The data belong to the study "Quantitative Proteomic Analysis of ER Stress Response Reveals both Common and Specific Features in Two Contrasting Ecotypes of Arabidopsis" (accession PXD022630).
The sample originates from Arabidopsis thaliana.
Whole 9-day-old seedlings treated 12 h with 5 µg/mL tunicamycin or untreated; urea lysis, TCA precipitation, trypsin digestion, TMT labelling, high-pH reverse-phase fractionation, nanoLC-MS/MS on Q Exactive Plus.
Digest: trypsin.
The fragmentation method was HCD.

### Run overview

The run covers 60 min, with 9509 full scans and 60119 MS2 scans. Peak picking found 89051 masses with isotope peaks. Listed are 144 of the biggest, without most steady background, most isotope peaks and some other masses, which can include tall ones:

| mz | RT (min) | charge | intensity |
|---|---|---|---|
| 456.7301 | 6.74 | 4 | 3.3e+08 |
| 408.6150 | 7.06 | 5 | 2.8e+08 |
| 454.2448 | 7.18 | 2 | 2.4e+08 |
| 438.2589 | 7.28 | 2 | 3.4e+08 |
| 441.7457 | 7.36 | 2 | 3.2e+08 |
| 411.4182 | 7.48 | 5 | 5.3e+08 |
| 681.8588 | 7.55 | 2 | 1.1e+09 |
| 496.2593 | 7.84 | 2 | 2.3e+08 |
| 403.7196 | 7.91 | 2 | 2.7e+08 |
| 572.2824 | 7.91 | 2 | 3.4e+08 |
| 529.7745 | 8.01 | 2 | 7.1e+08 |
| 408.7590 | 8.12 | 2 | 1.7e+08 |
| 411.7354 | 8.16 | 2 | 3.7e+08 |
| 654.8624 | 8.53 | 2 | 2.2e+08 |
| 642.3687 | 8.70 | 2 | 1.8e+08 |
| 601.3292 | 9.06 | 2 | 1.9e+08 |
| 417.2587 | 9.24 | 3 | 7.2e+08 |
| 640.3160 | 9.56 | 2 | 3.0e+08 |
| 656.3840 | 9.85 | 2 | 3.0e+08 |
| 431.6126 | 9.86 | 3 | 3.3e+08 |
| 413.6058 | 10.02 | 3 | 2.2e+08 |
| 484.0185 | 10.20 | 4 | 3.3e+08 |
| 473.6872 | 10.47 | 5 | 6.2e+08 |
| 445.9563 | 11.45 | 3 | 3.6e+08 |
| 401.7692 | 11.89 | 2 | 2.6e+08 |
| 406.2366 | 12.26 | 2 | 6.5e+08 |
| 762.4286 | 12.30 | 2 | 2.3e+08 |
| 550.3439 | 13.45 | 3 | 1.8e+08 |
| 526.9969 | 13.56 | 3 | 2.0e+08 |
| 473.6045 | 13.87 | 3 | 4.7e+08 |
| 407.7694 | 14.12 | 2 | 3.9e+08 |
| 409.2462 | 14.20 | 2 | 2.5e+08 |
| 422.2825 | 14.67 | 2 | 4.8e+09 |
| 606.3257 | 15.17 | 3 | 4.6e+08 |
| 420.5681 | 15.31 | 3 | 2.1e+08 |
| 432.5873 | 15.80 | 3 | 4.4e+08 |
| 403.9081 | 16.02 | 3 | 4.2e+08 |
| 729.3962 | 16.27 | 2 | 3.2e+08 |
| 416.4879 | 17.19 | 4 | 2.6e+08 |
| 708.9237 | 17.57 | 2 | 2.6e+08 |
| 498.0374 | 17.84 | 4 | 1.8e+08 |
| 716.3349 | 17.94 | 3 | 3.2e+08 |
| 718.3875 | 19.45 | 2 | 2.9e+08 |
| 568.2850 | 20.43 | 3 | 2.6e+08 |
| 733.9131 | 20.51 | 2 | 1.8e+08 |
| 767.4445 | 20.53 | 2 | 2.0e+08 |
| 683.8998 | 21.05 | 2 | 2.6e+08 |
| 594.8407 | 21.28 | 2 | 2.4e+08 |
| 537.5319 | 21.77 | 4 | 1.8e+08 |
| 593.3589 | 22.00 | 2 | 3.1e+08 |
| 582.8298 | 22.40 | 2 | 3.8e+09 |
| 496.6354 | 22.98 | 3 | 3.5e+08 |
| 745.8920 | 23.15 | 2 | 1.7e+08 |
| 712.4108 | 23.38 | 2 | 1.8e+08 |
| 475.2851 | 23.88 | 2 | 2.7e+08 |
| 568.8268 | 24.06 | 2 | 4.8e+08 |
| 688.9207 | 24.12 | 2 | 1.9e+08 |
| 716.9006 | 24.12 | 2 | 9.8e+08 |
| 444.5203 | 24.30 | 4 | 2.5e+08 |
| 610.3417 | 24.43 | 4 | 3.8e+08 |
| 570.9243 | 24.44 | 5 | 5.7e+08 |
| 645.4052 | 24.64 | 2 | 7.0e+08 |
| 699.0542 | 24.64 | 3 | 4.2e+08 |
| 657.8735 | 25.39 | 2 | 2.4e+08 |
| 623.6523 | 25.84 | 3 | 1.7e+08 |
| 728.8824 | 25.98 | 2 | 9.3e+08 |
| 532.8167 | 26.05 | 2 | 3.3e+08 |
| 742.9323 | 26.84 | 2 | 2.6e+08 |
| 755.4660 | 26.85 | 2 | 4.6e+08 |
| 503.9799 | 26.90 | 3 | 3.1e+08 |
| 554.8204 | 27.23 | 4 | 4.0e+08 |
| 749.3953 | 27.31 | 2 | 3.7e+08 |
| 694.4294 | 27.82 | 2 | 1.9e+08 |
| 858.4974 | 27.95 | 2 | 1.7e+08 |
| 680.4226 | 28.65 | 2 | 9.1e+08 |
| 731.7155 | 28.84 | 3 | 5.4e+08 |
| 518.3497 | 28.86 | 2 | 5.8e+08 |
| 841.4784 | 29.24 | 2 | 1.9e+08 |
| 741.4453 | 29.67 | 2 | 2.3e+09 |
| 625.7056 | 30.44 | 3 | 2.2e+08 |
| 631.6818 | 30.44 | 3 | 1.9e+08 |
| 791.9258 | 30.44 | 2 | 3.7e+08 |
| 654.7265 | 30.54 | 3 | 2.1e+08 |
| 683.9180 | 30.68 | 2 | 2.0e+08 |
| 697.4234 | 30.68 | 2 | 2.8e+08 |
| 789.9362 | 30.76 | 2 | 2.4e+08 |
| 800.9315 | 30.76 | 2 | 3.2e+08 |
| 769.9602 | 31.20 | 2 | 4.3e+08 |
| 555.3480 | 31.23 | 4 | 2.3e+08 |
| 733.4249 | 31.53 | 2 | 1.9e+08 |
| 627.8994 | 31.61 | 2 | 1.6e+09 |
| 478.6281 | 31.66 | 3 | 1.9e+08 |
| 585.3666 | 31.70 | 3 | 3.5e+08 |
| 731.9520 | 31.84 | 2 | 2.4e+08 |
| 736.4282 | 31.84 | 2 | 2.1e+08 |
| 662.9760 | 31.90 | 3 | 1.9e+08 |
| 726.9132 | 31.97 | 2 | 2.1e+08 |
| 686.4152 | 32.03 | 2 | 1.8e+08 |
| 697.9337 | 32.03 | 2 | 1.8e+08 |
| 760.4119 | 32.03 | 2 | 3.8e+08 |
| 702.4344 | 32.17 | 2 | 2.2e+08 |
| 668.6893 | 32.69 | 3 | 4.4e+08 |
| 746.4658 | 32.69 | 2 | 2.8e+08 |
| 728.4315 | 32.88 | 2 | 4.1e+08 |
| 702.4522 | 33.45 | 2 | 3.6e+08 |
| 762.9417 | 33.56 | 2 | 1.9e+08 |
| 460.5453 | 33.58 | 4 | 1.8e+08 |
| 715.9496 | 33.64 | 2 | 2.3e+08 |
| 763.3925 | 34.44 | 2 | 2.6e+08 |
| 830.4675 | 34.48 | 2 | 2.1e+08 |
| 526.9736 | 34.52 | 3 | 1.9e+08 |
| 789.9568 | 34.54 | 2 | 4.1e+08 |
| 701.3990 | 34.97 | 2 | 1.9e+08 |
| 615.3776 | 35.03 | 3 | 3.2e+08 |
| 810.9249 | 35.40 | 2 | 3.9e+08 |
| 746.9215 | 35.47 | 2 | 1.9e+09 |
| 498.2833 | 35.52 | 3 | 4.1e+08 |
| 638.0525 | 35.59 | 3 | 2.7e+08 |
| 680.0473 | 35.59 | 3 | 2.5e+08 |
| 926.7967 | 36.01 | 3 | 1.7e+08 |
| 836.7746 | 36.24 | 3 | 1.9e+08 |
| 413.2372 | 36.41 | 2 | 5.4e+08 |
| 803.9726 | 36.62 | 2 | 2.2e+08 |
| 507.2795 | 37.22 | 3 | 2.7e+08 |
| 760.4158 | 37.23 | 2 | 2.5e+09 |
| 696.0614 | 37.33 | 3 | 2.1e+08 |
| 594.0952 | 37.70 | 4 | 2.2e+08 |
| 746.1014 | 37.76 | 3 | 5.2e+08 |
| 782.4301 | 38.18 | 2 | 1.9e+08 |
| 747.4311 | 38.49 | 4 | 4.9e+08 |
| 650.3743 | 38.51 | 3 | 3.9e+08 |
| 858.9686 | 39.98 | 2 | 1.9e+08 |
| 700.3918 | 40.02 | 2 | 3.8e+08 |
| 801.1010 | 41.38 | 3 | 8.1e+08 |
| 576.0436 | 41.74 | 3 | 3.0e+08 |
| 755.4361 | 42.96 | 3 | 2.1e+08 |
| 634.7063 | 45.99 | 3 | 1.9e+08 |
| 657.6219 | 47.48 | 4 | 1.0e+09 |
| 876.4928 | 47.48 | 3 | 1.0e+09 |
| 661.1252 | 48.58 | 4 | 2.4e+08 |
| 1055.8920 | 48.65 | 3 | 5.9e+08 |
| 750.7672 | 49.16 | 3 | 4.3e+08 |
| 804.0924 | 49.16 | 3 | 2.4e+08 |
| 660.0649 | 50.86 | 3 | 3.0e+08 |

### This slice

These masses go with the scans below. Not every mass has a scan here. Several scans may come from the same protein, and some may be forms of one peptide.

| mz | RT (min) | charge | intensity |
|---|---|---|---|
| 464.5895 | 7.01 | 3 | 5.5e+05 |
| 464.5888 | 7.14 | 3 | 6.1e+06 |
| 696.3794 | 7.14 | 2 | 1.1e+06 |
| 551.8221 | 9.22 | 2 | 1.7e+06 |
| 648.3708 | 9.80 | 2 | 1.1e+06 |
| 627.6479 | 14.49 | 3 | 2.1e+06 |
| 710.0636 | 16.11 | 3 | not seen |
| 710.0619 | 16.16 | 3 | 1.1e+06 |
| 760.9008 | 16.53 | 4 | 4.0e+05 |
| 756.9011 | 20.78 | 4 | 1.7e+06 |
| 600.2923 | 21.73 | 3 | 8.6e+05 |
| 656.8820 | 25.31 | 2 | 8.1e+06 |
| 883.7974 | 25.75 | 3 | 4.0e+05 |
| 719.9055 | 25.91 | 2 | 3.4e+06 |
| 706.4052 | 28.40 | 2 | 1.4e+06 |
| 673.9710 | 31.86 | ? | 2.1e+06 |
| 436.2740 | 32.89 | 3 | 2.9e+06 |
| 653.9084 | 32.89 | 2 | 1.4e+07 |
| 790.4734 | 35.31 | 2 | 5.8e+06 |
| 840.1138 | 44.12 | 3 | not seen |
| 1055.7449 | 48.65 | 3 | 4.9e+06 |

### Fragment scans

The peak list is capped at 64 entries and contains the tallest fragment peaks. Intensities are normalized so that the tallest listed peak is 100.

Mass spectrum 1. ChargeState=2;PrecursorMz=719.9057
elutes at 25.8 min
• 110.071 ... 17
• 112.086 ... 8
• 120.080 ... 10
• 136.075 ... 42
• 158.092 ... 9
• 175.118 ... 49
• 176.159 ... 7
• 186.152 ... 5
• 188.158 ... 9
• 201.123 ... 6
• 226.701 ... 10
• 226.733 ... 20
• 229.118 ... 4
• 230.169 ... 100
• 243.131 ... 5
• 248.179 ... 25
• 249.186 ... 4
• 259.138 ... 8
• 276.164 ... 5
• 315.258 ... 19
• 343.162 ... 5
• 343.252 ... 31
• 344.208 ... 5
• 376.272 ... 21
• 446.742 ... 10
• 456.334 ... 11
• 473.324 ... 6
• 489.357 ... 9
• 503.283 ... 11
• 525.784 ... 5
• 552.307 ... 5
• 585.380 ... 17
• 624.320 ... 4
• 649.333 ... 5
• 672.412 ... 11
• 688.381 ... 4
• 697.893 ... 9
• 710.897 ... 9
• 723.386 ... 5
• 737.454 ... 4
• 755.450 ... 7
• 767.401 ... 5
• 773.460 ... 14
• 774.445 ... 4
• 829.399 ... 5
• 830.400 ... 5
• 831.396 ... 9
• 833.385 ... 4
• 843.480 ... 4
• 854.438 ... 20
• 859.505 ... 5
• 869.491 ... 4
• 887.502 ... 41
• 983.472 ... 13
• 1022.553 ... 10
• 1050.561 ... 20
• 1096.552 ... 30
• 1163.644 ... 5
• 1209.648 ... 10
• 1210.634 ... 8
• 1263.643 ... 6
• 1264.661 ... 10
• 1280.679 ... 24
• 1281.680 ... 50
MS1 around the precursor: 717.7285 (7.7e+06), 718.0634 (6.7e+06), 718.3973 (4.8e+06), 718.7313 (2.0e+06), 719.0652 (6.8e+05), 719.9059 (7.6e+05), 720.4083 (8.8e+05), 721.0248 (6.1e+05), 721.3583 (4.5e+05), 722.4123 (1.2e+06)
Leading candidate: (+229.16)-LLESTNYITR
Est. probability: 0.99
Source protein: Putative MO25-like protein At4g17270 (At4g17270, Q9M0M4)
Annotated peaks: 230.169: tag ion, 175.118: y_1, 136.075: Imm-Y, 887.502: b_6, 343.252: b_1, 1096.552: y_9, 854.438: y_7, 1050.561: b_7, 315.258: a_1, 585.380: b_3, 773.460: b_5, 983.472: y_8, 672.412: b_4, 456.334: b_2, 1022.553: a_7, 158.092: y_1-NH3, 710.897: p-H2O²⁺, 112.086: Imm-R-NH3, 259.138: y_2-NH3, 755.450: b_5-H2O, 552.307: y_4, 767.401: y_6, 276.164: y_2, 1163.644: b_8, 243.131: LE internal, 649.333: y_5-NH3, 859.505: a_6, 869.491: b_6-H2O

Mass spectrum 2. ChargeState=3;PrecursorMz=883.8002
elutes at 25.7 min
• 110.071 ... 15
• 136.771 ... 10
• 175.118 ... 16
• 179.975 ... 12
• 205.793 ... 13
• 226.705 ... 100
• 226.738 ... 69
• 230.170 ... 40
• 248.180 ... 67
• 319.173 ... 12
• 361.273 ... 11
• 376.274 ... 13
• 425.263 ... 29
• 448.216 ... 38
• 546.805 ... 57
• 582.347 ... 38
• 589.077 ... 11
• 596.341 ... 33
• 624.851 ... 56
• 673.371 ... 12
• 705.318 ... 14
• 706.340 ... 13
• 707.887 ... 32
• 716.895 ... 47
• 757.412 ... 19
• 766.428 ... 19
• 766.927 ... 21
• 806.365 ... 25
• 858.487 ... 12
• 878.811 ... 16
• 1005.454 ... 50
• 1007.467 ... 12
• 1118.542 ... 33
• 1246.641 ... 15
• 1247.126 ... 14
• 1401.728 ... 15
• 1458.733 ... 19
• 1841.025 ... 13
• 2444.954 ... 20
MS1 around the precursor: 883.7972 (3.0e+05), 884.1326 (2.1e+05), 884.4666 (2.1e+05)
Leading candidate: (+229.16)-FK(+229.16)DENVGPSVIAQTAADEGSR
Est. probability: 0.99
Source protein: Protein TIFY 8 (TIFY8, Q84MB2)
Annotated peaks: 546.805: b_5²⁺, 624.851: b_7²⁺, 1005.454: y_10, 716.895: b_9²⁺, 230.170: tag ion, 448.216: y_4, 1118.542: y_11, 596.341: b_6²⁺, 707.887: b_9-H2O²⁺, 425.263: b_3²⁺, 806.365: y_8, 766.927: b_10²⁺ M+1, 766.428: b_10²⁺, 757.412: b_10-H2O²⁺, 1458.733: y_15, 175.118: y_1, 705.318: y_7, 319.173: y_3, 673.371: b_8²⁺, 858.487: b_12²⁺

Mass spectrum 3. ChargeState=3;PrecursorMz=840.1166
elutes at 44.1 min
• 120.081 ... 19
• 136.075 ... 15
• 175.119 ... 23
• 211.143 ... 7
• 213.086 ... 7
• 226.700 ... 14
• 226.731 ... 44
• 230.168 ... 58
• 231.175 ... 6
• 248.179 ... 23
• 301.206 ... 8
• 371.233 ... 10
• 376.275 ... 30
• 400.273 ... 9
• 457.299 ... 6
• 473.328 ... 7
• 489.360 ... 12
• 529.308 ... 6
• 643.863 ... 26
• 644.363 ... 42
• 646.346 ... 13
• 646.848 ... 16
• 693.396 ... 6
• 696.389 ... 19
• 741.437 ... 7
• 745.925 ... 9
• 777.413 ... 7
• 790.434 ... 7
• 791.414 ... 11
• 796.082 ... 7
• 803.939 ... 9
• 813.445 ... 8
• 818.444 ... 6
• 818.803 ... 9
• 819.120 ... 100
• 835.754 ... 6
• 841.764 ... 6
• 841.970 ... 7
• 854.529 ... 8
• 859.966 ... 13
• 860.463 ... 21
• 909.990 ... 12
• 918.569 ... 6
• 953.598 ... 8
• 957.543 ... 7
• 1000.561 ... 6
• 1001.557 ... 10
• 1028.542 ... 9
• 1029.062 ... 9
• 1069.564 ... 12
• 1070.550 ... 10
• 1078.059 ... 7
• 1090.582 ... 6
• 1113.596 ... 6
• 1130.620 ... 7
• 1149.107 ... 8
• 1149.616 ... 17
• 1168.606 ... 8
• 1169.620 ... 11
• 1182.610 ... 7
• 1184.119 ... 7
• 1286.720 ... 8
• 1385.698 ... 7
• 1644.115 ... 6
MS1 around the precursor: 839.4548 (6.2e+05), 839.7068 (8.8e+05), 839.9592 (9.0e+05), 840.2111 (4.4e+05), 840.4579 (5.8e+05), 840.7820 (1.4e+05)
Leading candidate: not identified

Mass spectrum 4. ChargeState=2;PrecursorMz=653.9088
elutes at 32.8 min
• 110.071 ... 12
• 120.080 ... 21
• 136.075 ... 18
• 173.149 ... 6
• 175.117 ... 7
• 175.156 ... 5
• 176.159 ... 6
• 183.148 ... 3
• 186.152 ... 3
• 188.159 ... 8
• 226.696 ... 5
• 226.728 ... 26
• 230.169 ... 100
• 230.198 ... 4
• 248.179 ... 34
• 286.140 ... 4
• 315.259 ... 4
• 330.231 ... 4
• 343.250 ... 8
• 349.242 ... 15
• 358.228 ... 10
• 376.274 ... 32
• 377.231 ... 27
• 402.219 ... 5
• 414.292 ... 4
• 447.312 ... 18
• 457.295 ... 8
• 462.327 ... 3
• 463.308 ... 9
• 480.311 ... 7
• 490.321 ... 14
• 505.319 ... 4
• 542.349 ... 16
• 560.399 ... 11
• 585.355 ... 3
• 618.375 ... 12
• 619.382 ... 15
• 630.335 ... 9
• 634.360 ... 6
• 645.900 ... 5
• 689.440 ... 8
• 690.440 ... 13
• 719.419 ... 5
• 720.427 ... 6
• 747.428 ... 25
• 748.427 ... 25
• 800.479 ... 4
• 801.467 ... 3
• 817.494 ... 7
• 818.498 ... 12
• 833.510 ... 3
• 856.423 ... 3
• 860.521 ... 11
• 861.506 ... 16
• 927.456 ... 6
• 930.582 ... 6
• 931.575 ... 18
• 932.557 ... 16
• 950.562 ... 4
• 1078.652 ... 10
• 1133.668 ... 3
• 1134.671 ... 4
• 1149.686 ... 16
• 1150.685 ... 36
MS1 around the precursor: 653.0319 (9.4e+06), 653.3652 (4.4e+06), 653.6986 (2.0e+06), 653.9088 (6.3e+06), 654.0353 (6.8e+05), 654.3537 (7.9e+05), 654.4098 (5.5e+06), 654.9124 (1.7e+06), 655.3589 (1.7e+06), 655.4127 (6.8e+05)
Leading candidate: (+229.16)-FLQELAK(+229.16)
Est. probability: 0.99
Source protein: Beta-ureidopropionase (PYD3, Q8H183)
Annotated peaks: 230.169: tag ion, 376.274: y_1, 377.231: b_1, 747.428: b_4, 120.080: Imm-F, 447.312: y_2, 349.242: a_1, 490.321: b_2, 618.375: b_3, 560.399: y_3, 860.521: b_5, 689.440: y_4, 817.494: y_5, 930.582: y_6, 719.419: a_4, 800.479: y_5-NH3, 462.327: a_2

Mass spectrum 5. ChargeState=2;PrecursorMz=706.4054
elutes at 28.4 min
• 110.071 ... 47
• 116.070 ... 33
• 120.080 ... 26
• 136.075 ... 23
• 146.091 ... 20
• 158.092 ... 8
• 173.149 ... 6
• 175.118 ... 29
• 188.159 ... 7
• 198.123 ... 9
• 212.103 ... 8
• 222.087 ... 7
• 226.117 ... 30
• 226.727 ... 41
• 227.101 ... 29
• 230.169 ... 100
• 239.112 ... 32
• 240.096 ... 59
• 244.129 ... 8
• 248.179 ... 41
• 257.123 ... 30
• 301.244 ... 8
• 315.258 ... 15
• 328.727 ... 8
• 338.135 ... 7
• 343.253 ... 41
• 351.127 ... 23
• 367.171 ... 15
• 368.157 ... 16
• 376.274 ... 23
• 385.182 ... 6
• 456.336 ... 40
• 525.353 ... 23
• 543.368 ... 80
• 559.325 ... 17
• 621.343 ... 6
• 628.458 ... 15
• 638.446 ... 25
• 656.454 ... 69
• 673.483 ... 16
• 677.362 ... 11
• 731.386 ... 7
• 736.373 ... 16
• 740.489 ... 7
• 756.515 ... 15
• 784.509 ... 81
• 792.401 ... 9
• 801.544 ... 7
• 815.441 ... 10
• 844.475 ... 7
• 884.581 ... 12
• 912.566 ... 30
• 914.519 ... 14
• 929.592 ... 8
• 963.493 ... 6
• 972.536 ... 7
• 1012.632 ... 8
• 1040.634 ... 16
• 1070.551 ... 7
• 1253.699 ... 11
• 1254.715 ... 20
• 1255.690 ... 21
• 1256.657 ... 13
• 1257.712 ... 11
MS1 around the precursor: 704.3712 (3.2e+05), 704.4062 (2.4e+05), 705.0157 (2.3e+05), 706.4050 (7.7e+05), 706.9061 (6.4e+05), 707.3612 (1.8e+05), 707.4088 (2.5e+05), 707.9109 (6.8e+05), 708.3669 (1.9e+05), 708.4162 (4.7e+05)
Leading candidate: (+229.16)-LISLQQQQQP
Est. probability: 0.99
Source protein: ABC transporter B family member 2 (ABCB2, Q8LPK2)
Annotated peaks: 230.169: tag ion, 784.509: b_5, 543.368: b_3, 656.454: b_4, 343.253: b_1, 456.336: b_2, 116.070: y_1, 912.566: b_6, 226.117: y_2-H2O, 227.101: y_2-NH3, 638.446: b_4-H2O, 525.353: b_3-H2O, 1040.634: b_7, 315.258: a_1, 628.458: a_4, 756.515: a_5, 884.581: a_6, 244.129: y_2, 1012.632: a_7, 385.182: QQQ internal

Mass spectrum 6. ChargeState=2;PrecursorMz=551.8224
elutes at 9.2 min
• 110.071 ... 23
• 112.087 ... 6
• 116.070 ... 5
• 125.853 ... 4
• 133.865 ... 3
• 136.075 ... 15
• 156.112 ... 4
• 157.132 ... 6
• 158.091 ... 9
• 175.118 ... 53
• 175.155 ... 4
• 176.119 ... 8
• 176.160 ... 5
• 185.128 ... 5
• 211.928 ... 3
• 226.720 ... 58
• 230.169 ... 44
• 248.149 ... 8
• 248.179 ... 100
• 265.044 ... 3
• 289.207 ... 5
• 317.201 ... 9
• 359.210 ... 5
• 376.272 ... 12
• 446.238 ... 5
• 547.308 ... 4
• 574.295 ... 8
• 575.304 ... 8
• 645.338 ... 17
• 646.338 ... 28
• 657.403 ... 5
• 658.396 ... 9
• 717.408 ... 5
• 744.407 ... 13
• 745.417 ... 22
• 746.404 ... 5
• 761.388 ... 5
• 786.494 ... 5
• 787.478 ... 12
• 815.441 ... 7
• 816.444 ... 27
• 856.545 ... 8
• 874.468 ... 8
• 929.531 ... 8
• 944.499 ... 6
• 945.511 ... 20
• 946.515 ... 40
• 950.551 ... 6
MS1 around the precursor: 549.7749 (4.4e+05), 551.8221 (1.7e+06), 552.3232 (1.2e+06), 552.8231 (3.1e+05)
Leading candidate: (+229.16)-SEQAVALR
Est. probability: 0.99
Source protein: Probable pectinesterase/pectinesterase inhibitor 35 (PME35, Q9LYT5) (or a close relative)
Annotated peaks: 175.118: y_1, 230.169: tag ion, 645.338: b_4, 744.407: b_5, 317.201: b_1, 158.091: y_1-NH3, 176.119: y_1 M+1, 574.295: b_3, 815.441: b_6, 112.087: Imm-R-NH3, 657.403: y_6, 289.207: a_1, 446.238: b_2

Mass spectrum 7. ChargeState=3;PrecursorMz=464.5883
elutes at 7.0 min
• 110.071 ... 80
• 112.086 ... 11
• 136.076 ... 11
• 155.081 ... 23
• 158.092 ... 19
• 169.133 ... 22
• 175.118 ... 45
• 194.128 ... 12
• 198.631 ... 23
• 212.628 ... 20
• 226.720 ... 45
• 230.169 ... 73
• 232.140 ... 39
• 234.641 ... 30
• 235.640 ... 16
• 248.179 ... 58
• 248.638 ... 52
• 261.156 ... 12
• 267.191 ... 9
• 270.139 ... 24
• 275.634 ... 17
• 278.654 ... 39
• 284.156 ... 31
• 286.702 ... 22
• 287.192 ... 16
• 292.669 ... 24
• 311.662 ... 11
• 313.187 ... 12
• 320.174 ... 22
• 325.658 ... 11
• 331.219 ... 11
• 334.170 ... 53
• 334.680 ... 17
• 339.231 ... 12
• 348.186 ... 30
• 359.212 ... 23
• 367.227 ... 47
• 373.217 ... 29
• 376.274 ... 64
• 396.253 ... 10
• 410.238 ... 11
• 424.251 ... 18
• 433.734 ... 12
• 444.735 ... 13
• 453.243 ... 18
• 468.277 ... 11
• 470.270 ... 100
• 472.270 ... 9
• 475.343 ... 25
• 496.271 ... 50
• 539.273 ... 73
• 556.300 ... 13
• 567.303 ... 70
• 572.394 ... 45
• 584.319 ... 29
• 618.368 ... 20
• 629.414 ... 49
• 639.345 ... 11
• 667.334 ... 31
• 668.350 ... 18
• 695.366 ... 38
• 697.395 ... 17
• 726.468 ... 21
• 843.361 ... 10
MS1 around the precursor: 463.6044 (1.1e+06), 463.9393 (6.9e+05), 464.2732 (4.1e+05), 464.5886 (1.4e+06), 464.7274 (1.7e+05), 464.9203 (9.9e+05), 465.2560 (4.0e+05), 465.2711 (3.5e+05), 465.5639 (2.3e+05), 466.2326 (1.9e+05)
Leading candidate: (+229.16)-HEAQLNPPTR
Est. probability: 0.99
Source protein: Nuclear transport factor 2 (NTF2) family protein with RNA binding (RRM-RBD-RNP motifs) domain-containing protein (AXX17_At5g42060, A0A178UEZ1)
Annotated peaks: 470.270: y_4, 110.071: Imm-H, 230.169: tag ion, 567.303: b_3, 248.638: b_2²⁺, 496.271: b_2, 367.227: b_1, 175.118: y_1, 695.366: b_4, 284.156: b_3²⁺, 348.186: b_4²⁺, 373.217: y_3, 584.319: y_5, 158.092: y_1-NH3, 453.243: y_4-NH3, 697.395: y_6, 235.640: y_4²⁺, 339.231: a_1, 313.187: AQL internal, 112.086: Imm-R-NH3, 468.277: a_2

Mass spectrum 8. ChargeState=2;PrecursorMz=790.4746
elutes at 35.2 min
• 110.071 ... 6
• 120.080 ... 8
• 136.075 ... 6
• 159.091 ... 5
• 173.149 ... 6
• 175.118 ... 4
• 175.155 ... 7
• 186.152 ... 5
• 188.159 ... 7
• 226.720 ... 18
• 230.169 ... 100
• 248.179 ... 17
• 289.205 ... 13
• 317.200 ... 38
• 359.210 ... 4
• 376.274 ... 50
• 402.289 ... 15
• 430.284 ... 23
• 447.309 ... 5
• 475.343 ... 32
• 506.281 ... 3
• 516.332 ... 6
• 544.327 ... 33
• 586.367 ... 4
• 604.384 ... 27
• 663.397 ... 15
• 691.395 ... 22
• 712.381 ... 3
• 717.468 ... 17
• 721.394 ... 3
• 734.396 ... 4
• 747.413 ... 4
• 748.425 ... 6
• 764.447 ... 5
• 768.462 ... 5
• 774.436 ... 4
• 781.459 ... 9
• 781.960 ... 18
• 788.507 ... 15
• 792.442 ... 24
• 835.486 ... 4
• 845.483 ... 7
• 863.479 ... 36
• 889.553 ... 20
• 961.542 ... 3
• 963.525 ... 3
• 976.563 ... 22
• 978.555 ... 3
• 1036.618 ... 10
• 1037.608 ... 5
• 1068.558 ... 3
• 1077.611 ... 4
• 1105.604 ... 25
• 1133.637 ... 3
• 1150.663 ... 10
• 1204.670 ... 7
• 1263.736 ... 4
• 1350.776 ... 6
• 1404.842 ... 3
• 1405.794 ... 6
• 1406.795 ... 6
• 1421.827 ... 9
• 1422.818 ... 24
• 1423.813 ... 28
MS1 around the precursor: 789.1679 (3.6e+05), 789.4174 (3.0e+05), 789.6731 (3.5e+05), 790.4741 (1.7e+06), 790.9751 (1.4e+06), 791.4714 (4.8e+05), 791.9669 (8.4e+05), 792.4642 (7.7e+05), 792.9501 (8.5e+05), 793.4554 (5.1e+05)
Leading candidate: (+229.16)-SLNFTAIEVK(+229.16)
Est. probability: 0.99
Source protein: Nuclear transport factor 2 (NTF2) family protein with RNA binding (RRM-RBD-RNP motifs) domain-containing protein (AXX17_At5g42060, A0A178UEZ1)
Annotated peaks: 230.169: tag ion, 376.274: y_1, 317.200: b_1, 863.479: b_6, 544.327: b_3, 475.343: y_2, 604.384: y_3, 1105.604: b_8, 792.442: b_5, 430.284: b_2, 691.395: b_4, 976.563: b_7, 889.553: y_6, 781.960: p-NH3²⁺, 717.468: y_4, 663.397: a_4, 402.289: a_2, 788.507: y_5, 289.205: a_1, 1150.663: y_8, 1036.618: y_7, 120.080: Imm-F, 1204.670: b_9, 516.332: a_3, 764.447: a_5, 1037.608: y_7 M+1, 1263.736: y_9, 774.436: b_5-H2O, 586.367: y_3-H2O, 835.486: a_6, 1077.611: a_8, 1133.637: y_8-NH3

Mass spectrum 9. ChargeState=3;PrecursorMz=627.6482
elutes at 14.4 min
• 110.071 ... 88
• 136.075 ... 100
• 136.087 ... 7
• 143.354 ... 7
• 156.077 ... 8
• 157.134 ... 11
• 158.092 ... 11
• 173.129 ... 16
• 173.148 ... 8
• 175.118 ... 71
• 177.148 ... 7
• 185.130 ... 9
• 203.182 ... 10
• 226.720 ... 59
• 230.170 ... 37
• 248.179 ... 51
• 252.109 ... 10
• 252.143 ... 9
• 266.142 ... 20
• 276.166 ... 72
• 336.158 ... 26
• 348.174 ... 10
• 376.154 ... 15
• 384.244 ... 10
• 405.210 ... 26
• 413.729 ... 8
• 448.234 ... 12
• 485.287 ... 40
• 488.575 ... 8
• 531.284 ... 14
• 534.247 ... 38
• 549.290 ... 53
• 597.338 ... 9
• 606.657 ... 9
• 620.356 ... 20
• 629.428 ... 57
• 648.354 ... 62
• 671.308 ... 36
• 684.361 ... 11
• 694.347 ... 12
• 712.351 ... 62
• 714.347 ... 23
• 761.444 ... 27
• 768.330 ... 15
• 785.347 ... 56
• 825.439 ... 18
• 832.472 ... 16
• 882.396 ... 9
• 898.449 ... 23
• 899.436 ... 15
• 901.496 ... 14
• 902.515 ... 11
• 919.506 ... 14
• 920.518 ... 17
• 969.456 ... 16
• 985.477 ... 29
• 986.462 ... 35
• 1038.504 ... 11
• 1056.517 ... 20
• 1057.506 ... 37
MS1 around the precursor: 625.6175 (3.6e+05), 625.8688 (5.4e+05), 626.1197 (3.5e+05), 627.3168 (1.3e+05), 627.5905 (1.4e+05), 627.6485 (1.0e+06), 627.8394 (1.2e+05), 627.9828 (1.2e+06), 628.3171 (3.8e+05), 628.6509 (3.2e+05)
Leading candidate: (+229.16)-M(+15.99)ATYLASLNHEETR
Est. probability: 0.99
Source protein: Porphobilinogen deaminase, chloroplastic (HEMC, Q43316)
Annotated peaks: 136.075: Imm-Y, 110.071: Imm-H, 276.166: y_2, 175.118: y_1, 648.354: b_4-CH4SO, 712.351: b_4, 785.347: y_6, 549.290: b_3, 485.287: b_3-CH4SO, 534.247: y_4, 230.170: tag ion, 671.308: y_5, 985.477: y_8, 761.444: b_5-CH4SO, 336.158: y_5²⁺, 405.210: y_3, 898.449: y_7, 1056.517: y_9, 825.439: b_5, 832.472: b_6-CH4SO, 768.330: y_6-NH3, 919.506: b_7-CH4SO, 531.284: b_3-H2O, 694.347: b_4-H2O, 448.234: b_2, 157.134: LA-CO internal, 158.092: y_1-NH3, 684.361: a_4, 1038.504: y_9-H2O, 252.109: NH internal, 384.244: b_2-CH4SO, 185.130: LA internal

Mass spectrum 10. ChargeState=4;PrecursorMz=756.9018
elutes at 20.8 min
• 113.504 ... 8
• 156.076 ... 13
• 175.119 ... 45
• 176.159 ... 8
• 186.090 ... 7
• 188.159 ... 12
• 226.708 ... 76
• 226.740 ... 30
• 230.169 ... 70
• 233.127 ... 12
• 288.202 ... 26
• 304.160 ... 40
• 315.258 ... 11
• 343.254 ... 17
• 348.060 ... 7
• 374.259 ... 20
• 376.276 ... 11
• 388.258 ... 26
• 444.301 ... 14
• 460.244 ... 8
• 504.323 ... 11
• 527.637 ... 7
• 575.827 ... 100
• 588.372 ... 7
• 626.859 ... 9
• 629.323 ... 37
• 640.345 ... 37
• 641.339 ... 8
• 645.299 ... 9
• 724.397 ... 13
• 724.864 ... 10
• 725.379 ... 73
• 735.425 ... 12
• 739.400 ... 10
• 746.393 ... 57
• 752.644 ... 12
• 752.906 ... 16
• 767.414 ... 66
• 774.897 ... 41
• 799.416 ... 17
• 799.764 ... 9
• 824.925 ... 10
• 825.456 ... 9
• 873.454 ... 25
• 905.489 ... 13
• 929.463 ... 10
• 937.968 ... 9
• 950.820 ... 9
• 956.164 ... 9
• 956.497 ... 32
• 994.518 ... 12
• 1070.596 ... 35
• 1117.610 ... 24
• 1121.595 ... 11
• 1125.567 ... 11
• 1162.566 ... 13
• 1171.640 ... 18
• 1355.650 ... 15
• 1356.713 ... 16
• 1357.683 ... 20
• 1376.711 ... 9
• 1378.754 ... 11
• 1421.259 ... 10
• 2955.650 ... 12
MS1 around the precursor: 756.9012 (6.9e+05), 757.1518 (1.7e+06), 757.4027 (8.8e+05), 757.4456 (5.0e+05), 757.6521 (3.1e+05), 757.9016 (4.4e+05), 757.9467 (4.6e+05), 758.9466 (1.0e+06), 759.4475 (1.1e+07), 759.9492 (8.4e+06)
Leading candidate: (+229.16)-TSK(+229.16)PYDEPDGPYVMK(+229.16)PVEER
Est. probability: 0.99
Source protein: Fructokinase-like 2, chloroplastic (FLN2, F4I0K2)
Annotated peaks: 575.827: b_6²⁺, 230.169: tag ion, 767.414: y_11²⁺, 746.393: b_9²⁺, 175.119: y_1, 774.897: b_10²⁺, 304.160: y_2, 629.323: y_5, 640.345: b_7²⁺, 388.258: b_3²⁺, 873.454: y_13²⁺, 1117.610: y_7, 799.416: b_15³⁺, 752.906: p-NH3⁴⁺ M+1, 752.644: p-NH3⁴⁺, 1125.567: y_17²⁺, 929.463: y_14-NH3²⁺, 824.925: y_12²⁺, 950.820: b_19³⁺, 937.968: y_14²⁺, 1376.711: b_8, 588.372: VMK(+229.16) internal

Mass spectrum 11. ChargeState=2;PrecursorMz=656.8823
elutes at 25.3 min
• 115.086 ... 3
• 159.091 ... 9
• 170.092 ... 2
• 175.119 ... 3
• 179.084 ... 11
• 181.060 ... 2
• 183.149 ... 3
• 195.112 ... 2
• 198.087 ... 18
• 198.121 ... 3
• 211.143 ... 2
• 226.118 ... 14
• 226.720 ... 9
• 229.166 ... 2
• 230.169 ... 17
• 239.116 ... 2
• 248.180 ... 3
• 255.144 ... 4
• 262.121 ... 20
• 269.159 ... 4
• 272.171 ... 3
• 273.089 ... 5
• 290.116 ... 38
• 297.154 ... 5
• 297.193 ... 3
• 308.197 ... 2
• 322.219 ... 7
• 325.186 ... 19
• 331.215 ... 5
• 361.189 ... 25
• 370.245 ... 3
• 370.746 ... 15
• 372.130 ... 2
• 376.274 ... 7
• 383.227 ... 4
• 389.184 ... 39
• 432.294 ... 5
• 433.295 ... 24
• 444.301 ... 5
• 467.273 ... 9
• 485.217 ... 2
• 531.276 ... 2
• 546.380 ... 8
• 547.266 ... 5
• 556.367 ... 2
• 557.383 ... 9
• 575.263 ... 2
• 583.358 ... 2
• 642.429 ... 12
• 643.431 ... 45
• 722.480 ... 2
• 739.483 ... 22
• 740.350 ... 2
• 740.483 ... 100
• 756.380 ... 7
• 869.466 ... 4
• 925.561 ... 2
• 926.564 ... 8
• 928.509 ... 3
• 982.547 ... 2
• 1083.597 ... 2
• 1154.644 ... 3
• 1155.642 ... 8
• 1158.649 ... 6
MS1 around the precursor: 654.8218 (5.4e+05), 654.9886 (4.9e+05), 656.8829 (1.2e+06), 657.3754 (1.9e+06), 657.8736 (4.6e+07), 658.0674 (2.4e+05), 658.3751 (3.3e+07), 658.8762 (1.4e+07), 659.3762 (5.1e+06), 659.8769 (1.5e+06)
Leading candidate: (+229.16)-TILPC(+57.02)NLPR
Est. probability: 0.90
Source protein: Porphobilinogen deaminase, chloroplastic (HEMC, Q43316)
Annotated peaks: 230.169: tag ion, 557.383: b_3, 756.380: y_6, 331.215: b_1, 444.301: b_2, 255.144: y_2-NH3, 869.466: y_7, 928.509: b_6, 175.119: y_1, 272.171: y_2, 982.547: y_8

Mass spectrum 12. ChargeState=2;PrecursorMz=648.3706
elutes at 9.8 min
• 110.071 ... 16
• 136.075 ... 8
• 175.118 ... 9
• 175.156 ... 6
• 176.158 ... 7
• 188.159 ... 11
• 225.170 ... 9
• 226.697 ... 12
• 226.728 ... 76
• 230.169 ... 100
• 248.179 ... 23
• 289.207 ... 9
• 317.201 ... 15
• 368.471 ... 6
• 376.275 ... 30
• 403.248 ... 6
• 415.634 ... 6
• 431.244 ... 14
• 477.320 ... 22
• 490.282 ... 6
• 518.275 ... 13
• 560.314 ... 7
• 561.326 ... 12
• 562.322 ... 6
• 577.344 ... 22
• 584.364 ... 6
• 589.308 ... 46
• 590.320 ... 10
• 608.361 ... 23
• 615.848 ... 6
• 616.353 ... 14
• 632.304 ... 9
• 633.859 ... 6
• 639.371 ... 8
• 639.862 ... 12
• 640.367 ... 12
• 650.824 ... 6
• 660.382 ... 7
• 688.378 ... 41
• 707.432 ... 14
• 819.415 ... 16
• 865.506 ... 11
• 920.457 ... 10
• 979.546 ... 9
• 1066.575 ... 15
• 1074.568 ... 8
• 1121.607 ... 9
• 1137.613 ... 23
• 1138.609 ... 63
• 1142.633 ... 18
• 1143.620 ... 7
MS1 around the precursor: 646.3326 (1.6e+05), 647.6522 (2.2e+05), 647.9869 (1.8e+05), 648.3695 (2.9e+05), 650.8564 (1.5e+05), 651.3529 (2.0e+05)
Leading candidate: (+229.16)-SNSAVMTK(+229.16)
Est. probability: 0.99
Source protein: Putative MO25-like protein At4g17270 (At4g17270, Q9M0M4) (or a close relative)
Annotated peaks: 230.169: tag ion, 589.308: b_4, 688.378: b_5, 376.275: y_1, 608.361: y_3, 477.320: y_2, 819.415: b_6, 317.201: b_1, 431.244: b_2, 707.432: y_4, 518.275: b_3, 640.367: p-NH3²⁺ M+1, 639.862: p-NH3²⁺, 865.506: y_6, 590.320: b_4 M+1, 920.457: b_7, 289.207: a_1, 979.546: y_7, 639.371: p-H2O²⁺, 660.382: a_5, 403.248: a_2, 490.282: y_7²⁺

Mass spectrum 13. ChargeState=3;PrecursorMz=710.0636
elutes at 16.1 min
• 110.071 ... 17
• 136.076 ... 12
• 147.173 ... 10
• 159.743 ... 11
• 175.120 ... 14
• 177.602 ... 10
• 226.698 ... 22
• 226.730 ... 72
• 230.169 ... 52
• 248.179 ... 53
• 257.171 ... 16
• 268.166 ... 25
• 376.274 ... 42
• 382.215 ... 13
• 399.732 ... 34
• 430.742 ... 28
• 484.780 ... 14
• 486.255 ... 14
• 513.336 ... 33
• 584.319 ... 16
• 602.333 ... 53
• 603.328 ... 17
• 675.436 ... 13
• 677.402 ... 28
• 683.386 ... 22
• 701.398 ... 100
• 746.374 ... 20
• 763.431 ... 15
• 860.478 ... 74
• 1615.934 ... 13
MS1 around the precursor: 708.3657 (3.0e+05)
Leading candidate: (+229.16)-EAATVPVAATQPSYHK(+229.16)
Est. probability: 0.90
Source protein: Nuclear transport factor 2 (NTF2) family protein with RNA binding (RRM-RBD-RNP motifs) domain-containing protein (AXX17_At5g42060, A0A178UEZ1)
Annotated peaks: 701.398: b_5, 860.478: y_5, 602.333: b_4, 230.169: tag ion, 376.274: y_1, 513.336: y_2, 430.742: y_5²⁺, 268.166: PVA internal, 683.386: b_5-H2O, 603.328: b_4 M+1, 110.071: Imm-H, 257.171: y_2²⁺, 584.319: b_4-H2O, 763.431: y_4, 486.255: y_6-NH3²⁺, 382.215: y_4²⁺, 136.076: Imm-Y

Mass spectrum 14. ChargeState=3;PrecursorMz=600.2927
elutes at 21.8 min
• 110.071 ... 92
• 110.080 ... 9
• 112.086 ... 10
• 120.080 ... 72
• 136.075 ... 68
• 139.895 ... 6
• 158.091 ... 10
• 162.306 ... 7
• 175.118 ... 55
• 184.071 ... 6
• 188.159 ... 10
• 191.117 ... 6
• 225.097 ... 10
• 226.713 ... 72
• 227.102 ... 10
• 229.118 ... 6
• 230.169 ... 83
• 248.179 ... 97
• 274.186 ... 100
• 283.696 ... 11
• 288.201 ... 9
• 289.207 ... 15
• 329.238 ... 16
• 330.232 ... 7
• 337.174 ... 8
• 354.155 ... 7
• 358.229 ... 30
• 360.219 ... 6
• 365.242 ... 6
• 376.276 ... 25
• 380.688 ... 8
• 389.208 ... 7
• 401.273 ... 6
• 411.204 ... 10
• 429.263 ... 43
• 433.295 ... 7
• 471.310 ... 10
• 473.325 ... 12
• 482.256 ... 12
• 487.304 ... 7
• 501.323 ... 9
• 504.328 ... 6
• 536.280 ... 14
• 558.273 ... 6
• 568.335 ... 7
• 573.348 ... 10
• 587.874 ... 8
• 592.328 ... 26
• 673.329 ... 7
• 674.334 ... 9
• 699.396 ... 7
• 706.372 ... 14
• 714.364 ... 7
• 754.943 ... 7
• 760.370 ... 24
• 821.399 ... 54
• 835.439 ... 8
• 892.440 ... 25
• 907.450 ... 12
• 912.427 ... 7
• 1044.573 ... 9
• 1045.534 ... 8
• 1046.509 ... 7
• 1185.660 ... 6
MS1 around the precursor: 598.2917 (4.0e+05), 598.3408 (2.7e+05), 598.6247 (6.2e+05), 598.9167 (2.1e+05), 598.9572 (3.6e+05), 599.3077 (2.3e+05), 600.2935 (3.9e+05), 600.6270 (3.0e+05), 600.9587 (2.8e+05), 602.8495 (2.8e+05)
Leading candidate: (+229.16)-QAYNDAFSHFDVR
Est. probability: 0.99
Source protein: Haloacid dehalogenase-like hydrolase domain-containing protein At4g39970 (At4g39970, Q680K2)
Annotated peaks: 274.186: y_2, 110.071: Imm-H, 230.169: tag ion, 120.080: Imm-F, 136.075: Imm-Y, 175.118: y_1, 821.399: b_5, 429.263: b_2, 358.229: b_1, 592.328: b_3, 892.440: b_6, 760.370: y_6, 706.372: b_4, 536.280: y_4, 907.450: y_7, 158.091: y_1-NH3, 112.086: Imm-R-NH3, 225.097: SH internal, 337.174: y_5²⁺, 380.688: y_6²⁺, 673.329: y_5, 389.208: y_3, 330.232: a_1, 401.273: a_2

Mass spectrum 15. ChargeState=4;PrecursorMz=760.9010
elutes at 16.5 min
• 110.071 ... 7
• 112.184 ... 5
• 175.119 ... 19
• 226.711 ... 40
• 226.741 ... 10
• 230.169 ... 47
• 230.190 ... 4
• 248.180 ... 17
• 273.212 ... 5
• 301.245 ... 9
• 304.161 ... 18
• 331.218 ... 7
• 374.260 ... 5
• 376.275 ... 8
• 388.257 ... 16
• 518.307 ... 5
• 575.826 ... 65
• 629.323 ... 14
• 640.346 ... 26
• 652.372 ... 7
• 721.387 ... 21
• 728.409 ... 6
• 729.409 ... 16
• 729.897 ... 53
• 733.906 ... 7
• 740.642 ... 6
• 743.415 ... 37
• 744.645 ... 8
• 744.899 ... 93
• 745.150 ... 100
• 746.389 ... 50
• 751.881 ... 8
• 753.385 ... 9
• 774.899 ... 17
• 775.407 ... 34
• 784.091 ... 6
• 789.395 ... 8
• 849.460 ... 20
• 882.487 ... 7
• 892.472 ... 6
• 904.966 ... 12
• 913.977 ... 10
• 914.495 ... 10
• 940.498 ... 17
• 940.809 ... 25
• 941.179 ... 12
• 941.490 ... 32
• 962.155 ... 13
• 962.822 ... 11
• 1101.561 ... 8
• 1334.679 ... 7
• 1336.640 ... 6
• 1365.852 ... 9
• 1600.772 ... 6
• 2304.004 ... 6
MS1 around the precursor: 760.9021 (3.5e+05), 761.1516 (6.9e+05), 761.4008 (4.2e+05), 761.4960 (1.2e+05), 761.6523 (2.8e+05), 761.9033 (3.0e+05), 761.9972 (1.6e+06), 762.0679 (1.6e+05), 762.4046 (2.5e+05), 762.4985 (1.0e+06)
Relative to scan 10, this peptide measures about 16.00 Da heavier. The peaks in common include scan 10's b_3²⁺, b_6²⁺, b_7²⁺, b_9²⁺, b_10²⁺, y_1, y_2 and y_5. Moved by the same mass, divided by the ion's charge: that scan's y_11²⁺ to 775.407.
Leading candidate: (+229.16)-TSK(+229.16)PYDEPDGPYVM(+15.99)K(+229.16)PVEER
Est. probability: 0.99
Source protein: Fructokinase-like 2, chloroplastic (FLN2, F4I0K2)
Annotated peaks: 745.150: p-CH4SO⁴⁺ M+1, 744.899: p-CH4SO⁴⁺, 575.826: b_6²⁺, 746.389: b_9²⁺, 230.169: tag ion, 743.415: y_11-CH4SO²⁺, 775.407: y_11²⁺, 640.346: b_7²⁺, 175.119: y_1, 304.161: y_2, 774.899: b_10²⁺, 388.257: b_3²⁺, 629.323: y_5, 904.966: b_12²⁺, 331.218: b_1, 518.307: b_5²⁺

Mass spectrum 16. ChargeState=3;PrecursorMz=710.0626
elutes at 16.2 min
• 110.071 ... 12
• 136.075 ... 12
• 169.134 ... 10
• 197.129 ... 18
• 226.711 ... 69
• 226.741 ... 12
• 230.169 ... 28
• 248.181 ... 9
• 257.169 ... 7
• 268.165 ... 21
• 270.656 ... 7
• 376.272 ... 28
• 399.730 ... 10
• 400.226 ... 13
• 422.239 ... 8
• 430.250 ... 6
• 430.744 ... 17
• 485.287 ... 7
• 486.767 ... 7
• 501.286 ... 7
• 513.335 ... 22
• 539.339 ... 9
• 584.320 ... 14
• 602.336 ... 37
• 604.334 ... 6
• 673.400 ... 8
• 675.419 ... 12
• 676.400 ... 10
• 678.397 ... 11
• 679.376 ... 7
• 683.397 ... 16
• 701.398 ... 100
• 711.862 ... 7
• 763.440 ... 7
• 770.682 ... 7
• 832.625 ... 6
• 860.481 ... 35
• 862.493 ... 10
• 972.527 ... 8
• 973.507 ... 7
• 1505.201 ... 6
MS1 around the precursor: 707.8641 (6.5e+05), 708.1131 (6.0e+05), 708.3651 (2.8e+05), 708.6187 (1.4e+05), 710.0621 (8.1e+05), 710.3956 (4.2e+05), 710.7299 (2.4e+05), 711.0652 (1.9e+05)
Same precursor as scan 13 and at about the same time. Recurring here: scan 13's b_4, b_5, y_1, y_2, y_2²⁺, y_4, y_5 and y_5²⁺.
Leading candidate: (+229.16)-EAATVPVAATQPSYHK(+229.16)
Est. probability: 0.99
Source protein: Nuclear transport factor 2 (NTF2) family protein with RNA binding (RRM-RBD-RNP motifs) domain-containing protein (AXX17_At5g42060, A0A178UEZ1)
Annotated peaks: 701.398: b_5, 602.336: b_4, 860.481: y_5, 376.272: y_1, 230.169: tag ion, 513.335: y_2, 268.165: PVA internal, 197.129: VP internal, 430.744: y_5²⁺, 683.397: b_5-H2O, 584.320: b_4-H2O, 136.075: Imm-Y, 110.071: Imm-H, 169.134: VP-CO internal, 676.400: y_3, 422.239: y_5-NH3²⁺, 673.400: a_5, 763.440: y_4, 257.169: y_2²⁺, 501.286: b_3, 430.250: b_2

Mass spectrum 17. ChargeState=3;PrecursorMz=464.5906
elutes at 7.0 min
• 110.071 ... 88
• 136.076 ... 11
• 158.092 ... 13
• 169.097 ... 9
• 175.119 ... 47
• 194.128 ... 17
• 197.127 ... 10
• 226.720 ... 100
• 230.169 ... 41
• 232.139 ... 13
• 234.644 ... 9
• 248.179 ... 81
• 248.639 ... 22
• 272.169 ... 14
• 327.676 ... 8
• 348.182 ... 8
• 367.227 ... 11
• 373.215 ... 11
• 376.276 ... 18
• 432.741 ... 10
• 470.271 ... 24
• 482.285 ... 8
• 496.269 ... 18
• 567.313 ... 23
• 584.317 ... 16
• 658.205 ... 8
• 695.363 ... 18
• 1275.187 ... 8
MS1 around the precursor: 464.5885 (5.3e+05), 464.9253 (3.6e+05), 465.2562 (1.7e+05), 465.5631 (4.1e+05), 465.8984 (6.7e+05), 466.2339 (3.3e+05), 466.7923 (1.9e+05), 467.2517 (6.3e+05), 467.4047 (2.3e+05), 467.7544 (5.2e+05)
The same precursor as scan 7 and at about the same time. Shared peaks include that scan's b_2²⁺, b_3, b_4, b_4²⁺, y_1, y_3, y_4 and y_5.
Leading candidate: (+229.16)-HEAQLNPPTR
Est. probability: 0.99
Source protein: Nuclear transport factor 2 (NTF2) family protein with RNA binding (RRM-RBD-RNP motifs) domain-containing protein (AXX17_At5g42060, A0A178UEZ1)
Annotated peaks: 110.071: Imm-H, 175.119: y_1, 230.169: tag ion, 470.271: y_4, 567.313: b_3, 248.639: b_2²⁺, 695.363: b_4, 496.269: b_2, 584.317: y_5, 158.092: y_1-NH3, 367.227: b_1, 373.215: y_3, 348.182: b_4²⁺

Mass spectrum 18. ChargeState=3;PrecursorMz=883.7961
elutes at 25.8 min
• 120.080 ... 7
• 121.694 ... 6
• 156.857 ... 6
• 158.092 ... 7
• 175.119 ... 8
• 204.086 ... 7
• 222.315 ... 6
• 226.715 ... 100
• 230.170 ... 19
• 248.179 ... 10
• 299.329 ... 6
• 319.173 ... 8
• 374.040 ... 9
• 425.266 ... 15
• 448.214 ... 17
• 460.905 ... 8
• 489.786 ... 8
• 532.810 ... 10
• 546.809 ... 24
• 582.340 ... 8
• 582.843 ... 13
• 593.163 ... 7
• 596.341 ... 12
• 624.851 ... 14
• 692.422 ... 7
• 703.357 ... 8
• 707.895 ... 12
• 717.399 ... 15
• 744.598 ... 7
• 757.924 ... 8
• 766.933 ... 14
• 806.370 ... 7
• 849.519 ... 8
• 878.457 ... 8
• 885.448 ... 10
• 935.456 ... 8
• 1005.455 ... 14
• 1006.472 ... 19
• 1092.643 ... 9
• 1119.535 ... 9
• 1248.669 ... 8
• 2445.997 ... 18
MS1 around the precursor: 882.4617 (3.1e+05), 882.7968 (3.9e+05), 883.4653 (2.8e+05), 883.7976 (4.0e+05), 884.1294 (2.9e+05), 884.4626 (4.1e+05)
Same precursor as scan 2 and at about the same time. Shared peaks include scan 2's b_5²⁺, b_6²⁺, b_7²⁺, y_1, y_3, y_4, y_8 and y_10.
Leading candidate: (+229.16)-FK(+229.16)DENVGPSVIAQTAADEGSR
Est. probability: 0.99
Source protein: Protein TIFY 8 (TIFY8, Q84MB2)
Annotated peaks: 546.809: b_5²⁺, 230.170: tag ion, 448.214: y_4, 425.266: b_3²⁺, 624.851: b_7²⁺, 1005.455: y_10, 596.341: b_6²⁺, 707.895: b_9-H2O²⁺, 175.119: y_1, 757.924: b_10-NH3²⁺, 849.519: b_3, 319.173: y_3, 489.786: b_4²⁺, 158.092: y_1-NH3, 806.370: y_8, 120.080: Imm-F

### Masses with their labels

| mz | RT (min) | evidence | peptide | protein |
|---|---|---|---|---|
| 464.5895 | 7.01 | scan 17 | (+229.16)-HEAQLNPPTR | Nuclear transport factor 2 (NTF2) family protein with RNA binding (RRM-RBD-RNP motifs) domain-containing protein (A0A178UEZ1) |
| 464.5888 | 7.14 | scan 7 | (+229.16)-HEAQLNPPTR | Nuclear transport factor 2 (NTF2) family protein with RNA binding (RRM-RBD-RNP motifs) domain-containing protein (A0A178UEZ1) |
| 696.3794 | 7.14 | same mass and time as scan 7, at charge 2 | (+229.16)-HEAQLNPPTR | Nuclear transport factor 2 (NTF2) family protein with RNA binding (RRM-RBD-RNP motifs) domain-containing protein (A0A178UEZ1) |
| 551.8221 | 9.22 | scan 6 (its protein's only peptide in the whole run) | (+229.16)-SEQAVALR | PME35 (or a close relative) (rests on one peptide) |
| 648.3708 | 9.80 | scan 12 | (+229.16)-SNSAVMTK(+229.16) | At4g17270 (or a close relative) |
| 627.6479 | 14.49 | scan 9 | (+229.16)-M(+15.99)ATYLASLNHEETR | HEMC |
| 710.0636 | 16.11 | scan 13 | (+229.16)-EAATVPVAATQPSYHK(+229.16) | Nuclear transport factor 2 (NTF2) family protein with RNA binding (RRM-RBD-RNP motifs) domain-containing protein (A0A178UEZ1) |
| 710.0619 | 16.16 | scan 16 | (+229.16)-EAATVPVAATQPSYHK(+229.16) | Nuclear transport factor 2 (NTF2) family protein with RNA binding (RRM-RBD-RNP motifs) domain-containing protein (A0A178UEZ1) |
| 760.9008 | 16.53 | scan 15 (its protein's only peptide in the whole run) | (+229.16)-TSK(+229.16)PYDEPDGPYVM(+15.99)K(+229.16)PVEER | FLN2 (rests on one peptide) |
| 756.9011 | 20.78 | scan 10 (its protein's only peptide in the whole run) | (+229.16)-TSK(+229.16)PYDEPDGPYVMK(+229.16)PVEER | FLN2 (rests on one peptide) |
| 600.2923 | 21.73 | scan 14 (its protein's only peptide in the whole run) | (+229.16)-QAYNDAFSHFDVR | At4g39970 (rests on one peptide) |
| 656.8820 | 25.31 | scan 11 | (+229.16)-TILPC(+57.02)NLPR | HEMC |
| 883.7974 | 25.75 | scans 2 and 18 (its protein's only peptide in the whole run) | (+229.16)-FK(+229.16)DENVGPSVIAQTAADEGSR | TIFY8 (rests on one peptide) |
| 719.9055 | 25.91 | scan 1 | (+229.16)-LLESTNYITR | At4g17270 |
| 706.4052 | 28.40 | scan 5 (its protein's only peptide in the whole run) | (+229.16)-LISLQQQQQP | ABCB2 (rests on one peptide) |
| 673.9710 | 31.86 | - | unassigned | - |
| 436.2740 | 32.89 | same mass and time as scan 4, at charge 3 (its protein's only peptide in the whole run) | (+229.16)-FLQELAK(+229.16) | PYD3 (rests on one peptide) |
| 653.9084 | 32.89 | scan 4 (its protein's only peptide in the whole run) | (+229.16)-FLQELAK(+229.16) | PYD3 (rests on one peptide) |
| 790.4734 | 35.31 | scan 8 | (+229.16)-SLNFTAIEVK(+229.16) | Nuclear transport factor 2 (NTF2) family protein with RNA binding (RRM-RBD-RNP motifs) domain-containing protein (A0A178UEZ1) |
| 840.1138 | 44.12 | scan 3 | unassigned | - |
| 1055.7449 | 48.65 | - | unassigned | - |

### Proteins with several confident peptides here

- Scans 1 and 12: 2 peptides of Putative MO25-like protein At4g17270 (At4g17270, Q9M0M4). These scans cover residues 222-231 and 246-253 of its 343 residues. 1 of the peptides could also come from a close relative.
- Scans 7, 8, 13, 16 and 17: 3 peptides of Nuclear transport factor 2 (NTF2) family protein with RNA binding (RRM-RBD-RNP motifs) domain-containing protein (AXX17_At5g42060, A0A178UEZ1). These scans cover residues 63-72, 144-153 and 247-262 of its 450 residues.
- Scans 9 and 11: 2 peptides of Porphobilinogen deaminase, chloroplastic (HEMC, Q43316). These scans cover residues 166-174 and 286-299 of its 382 residues.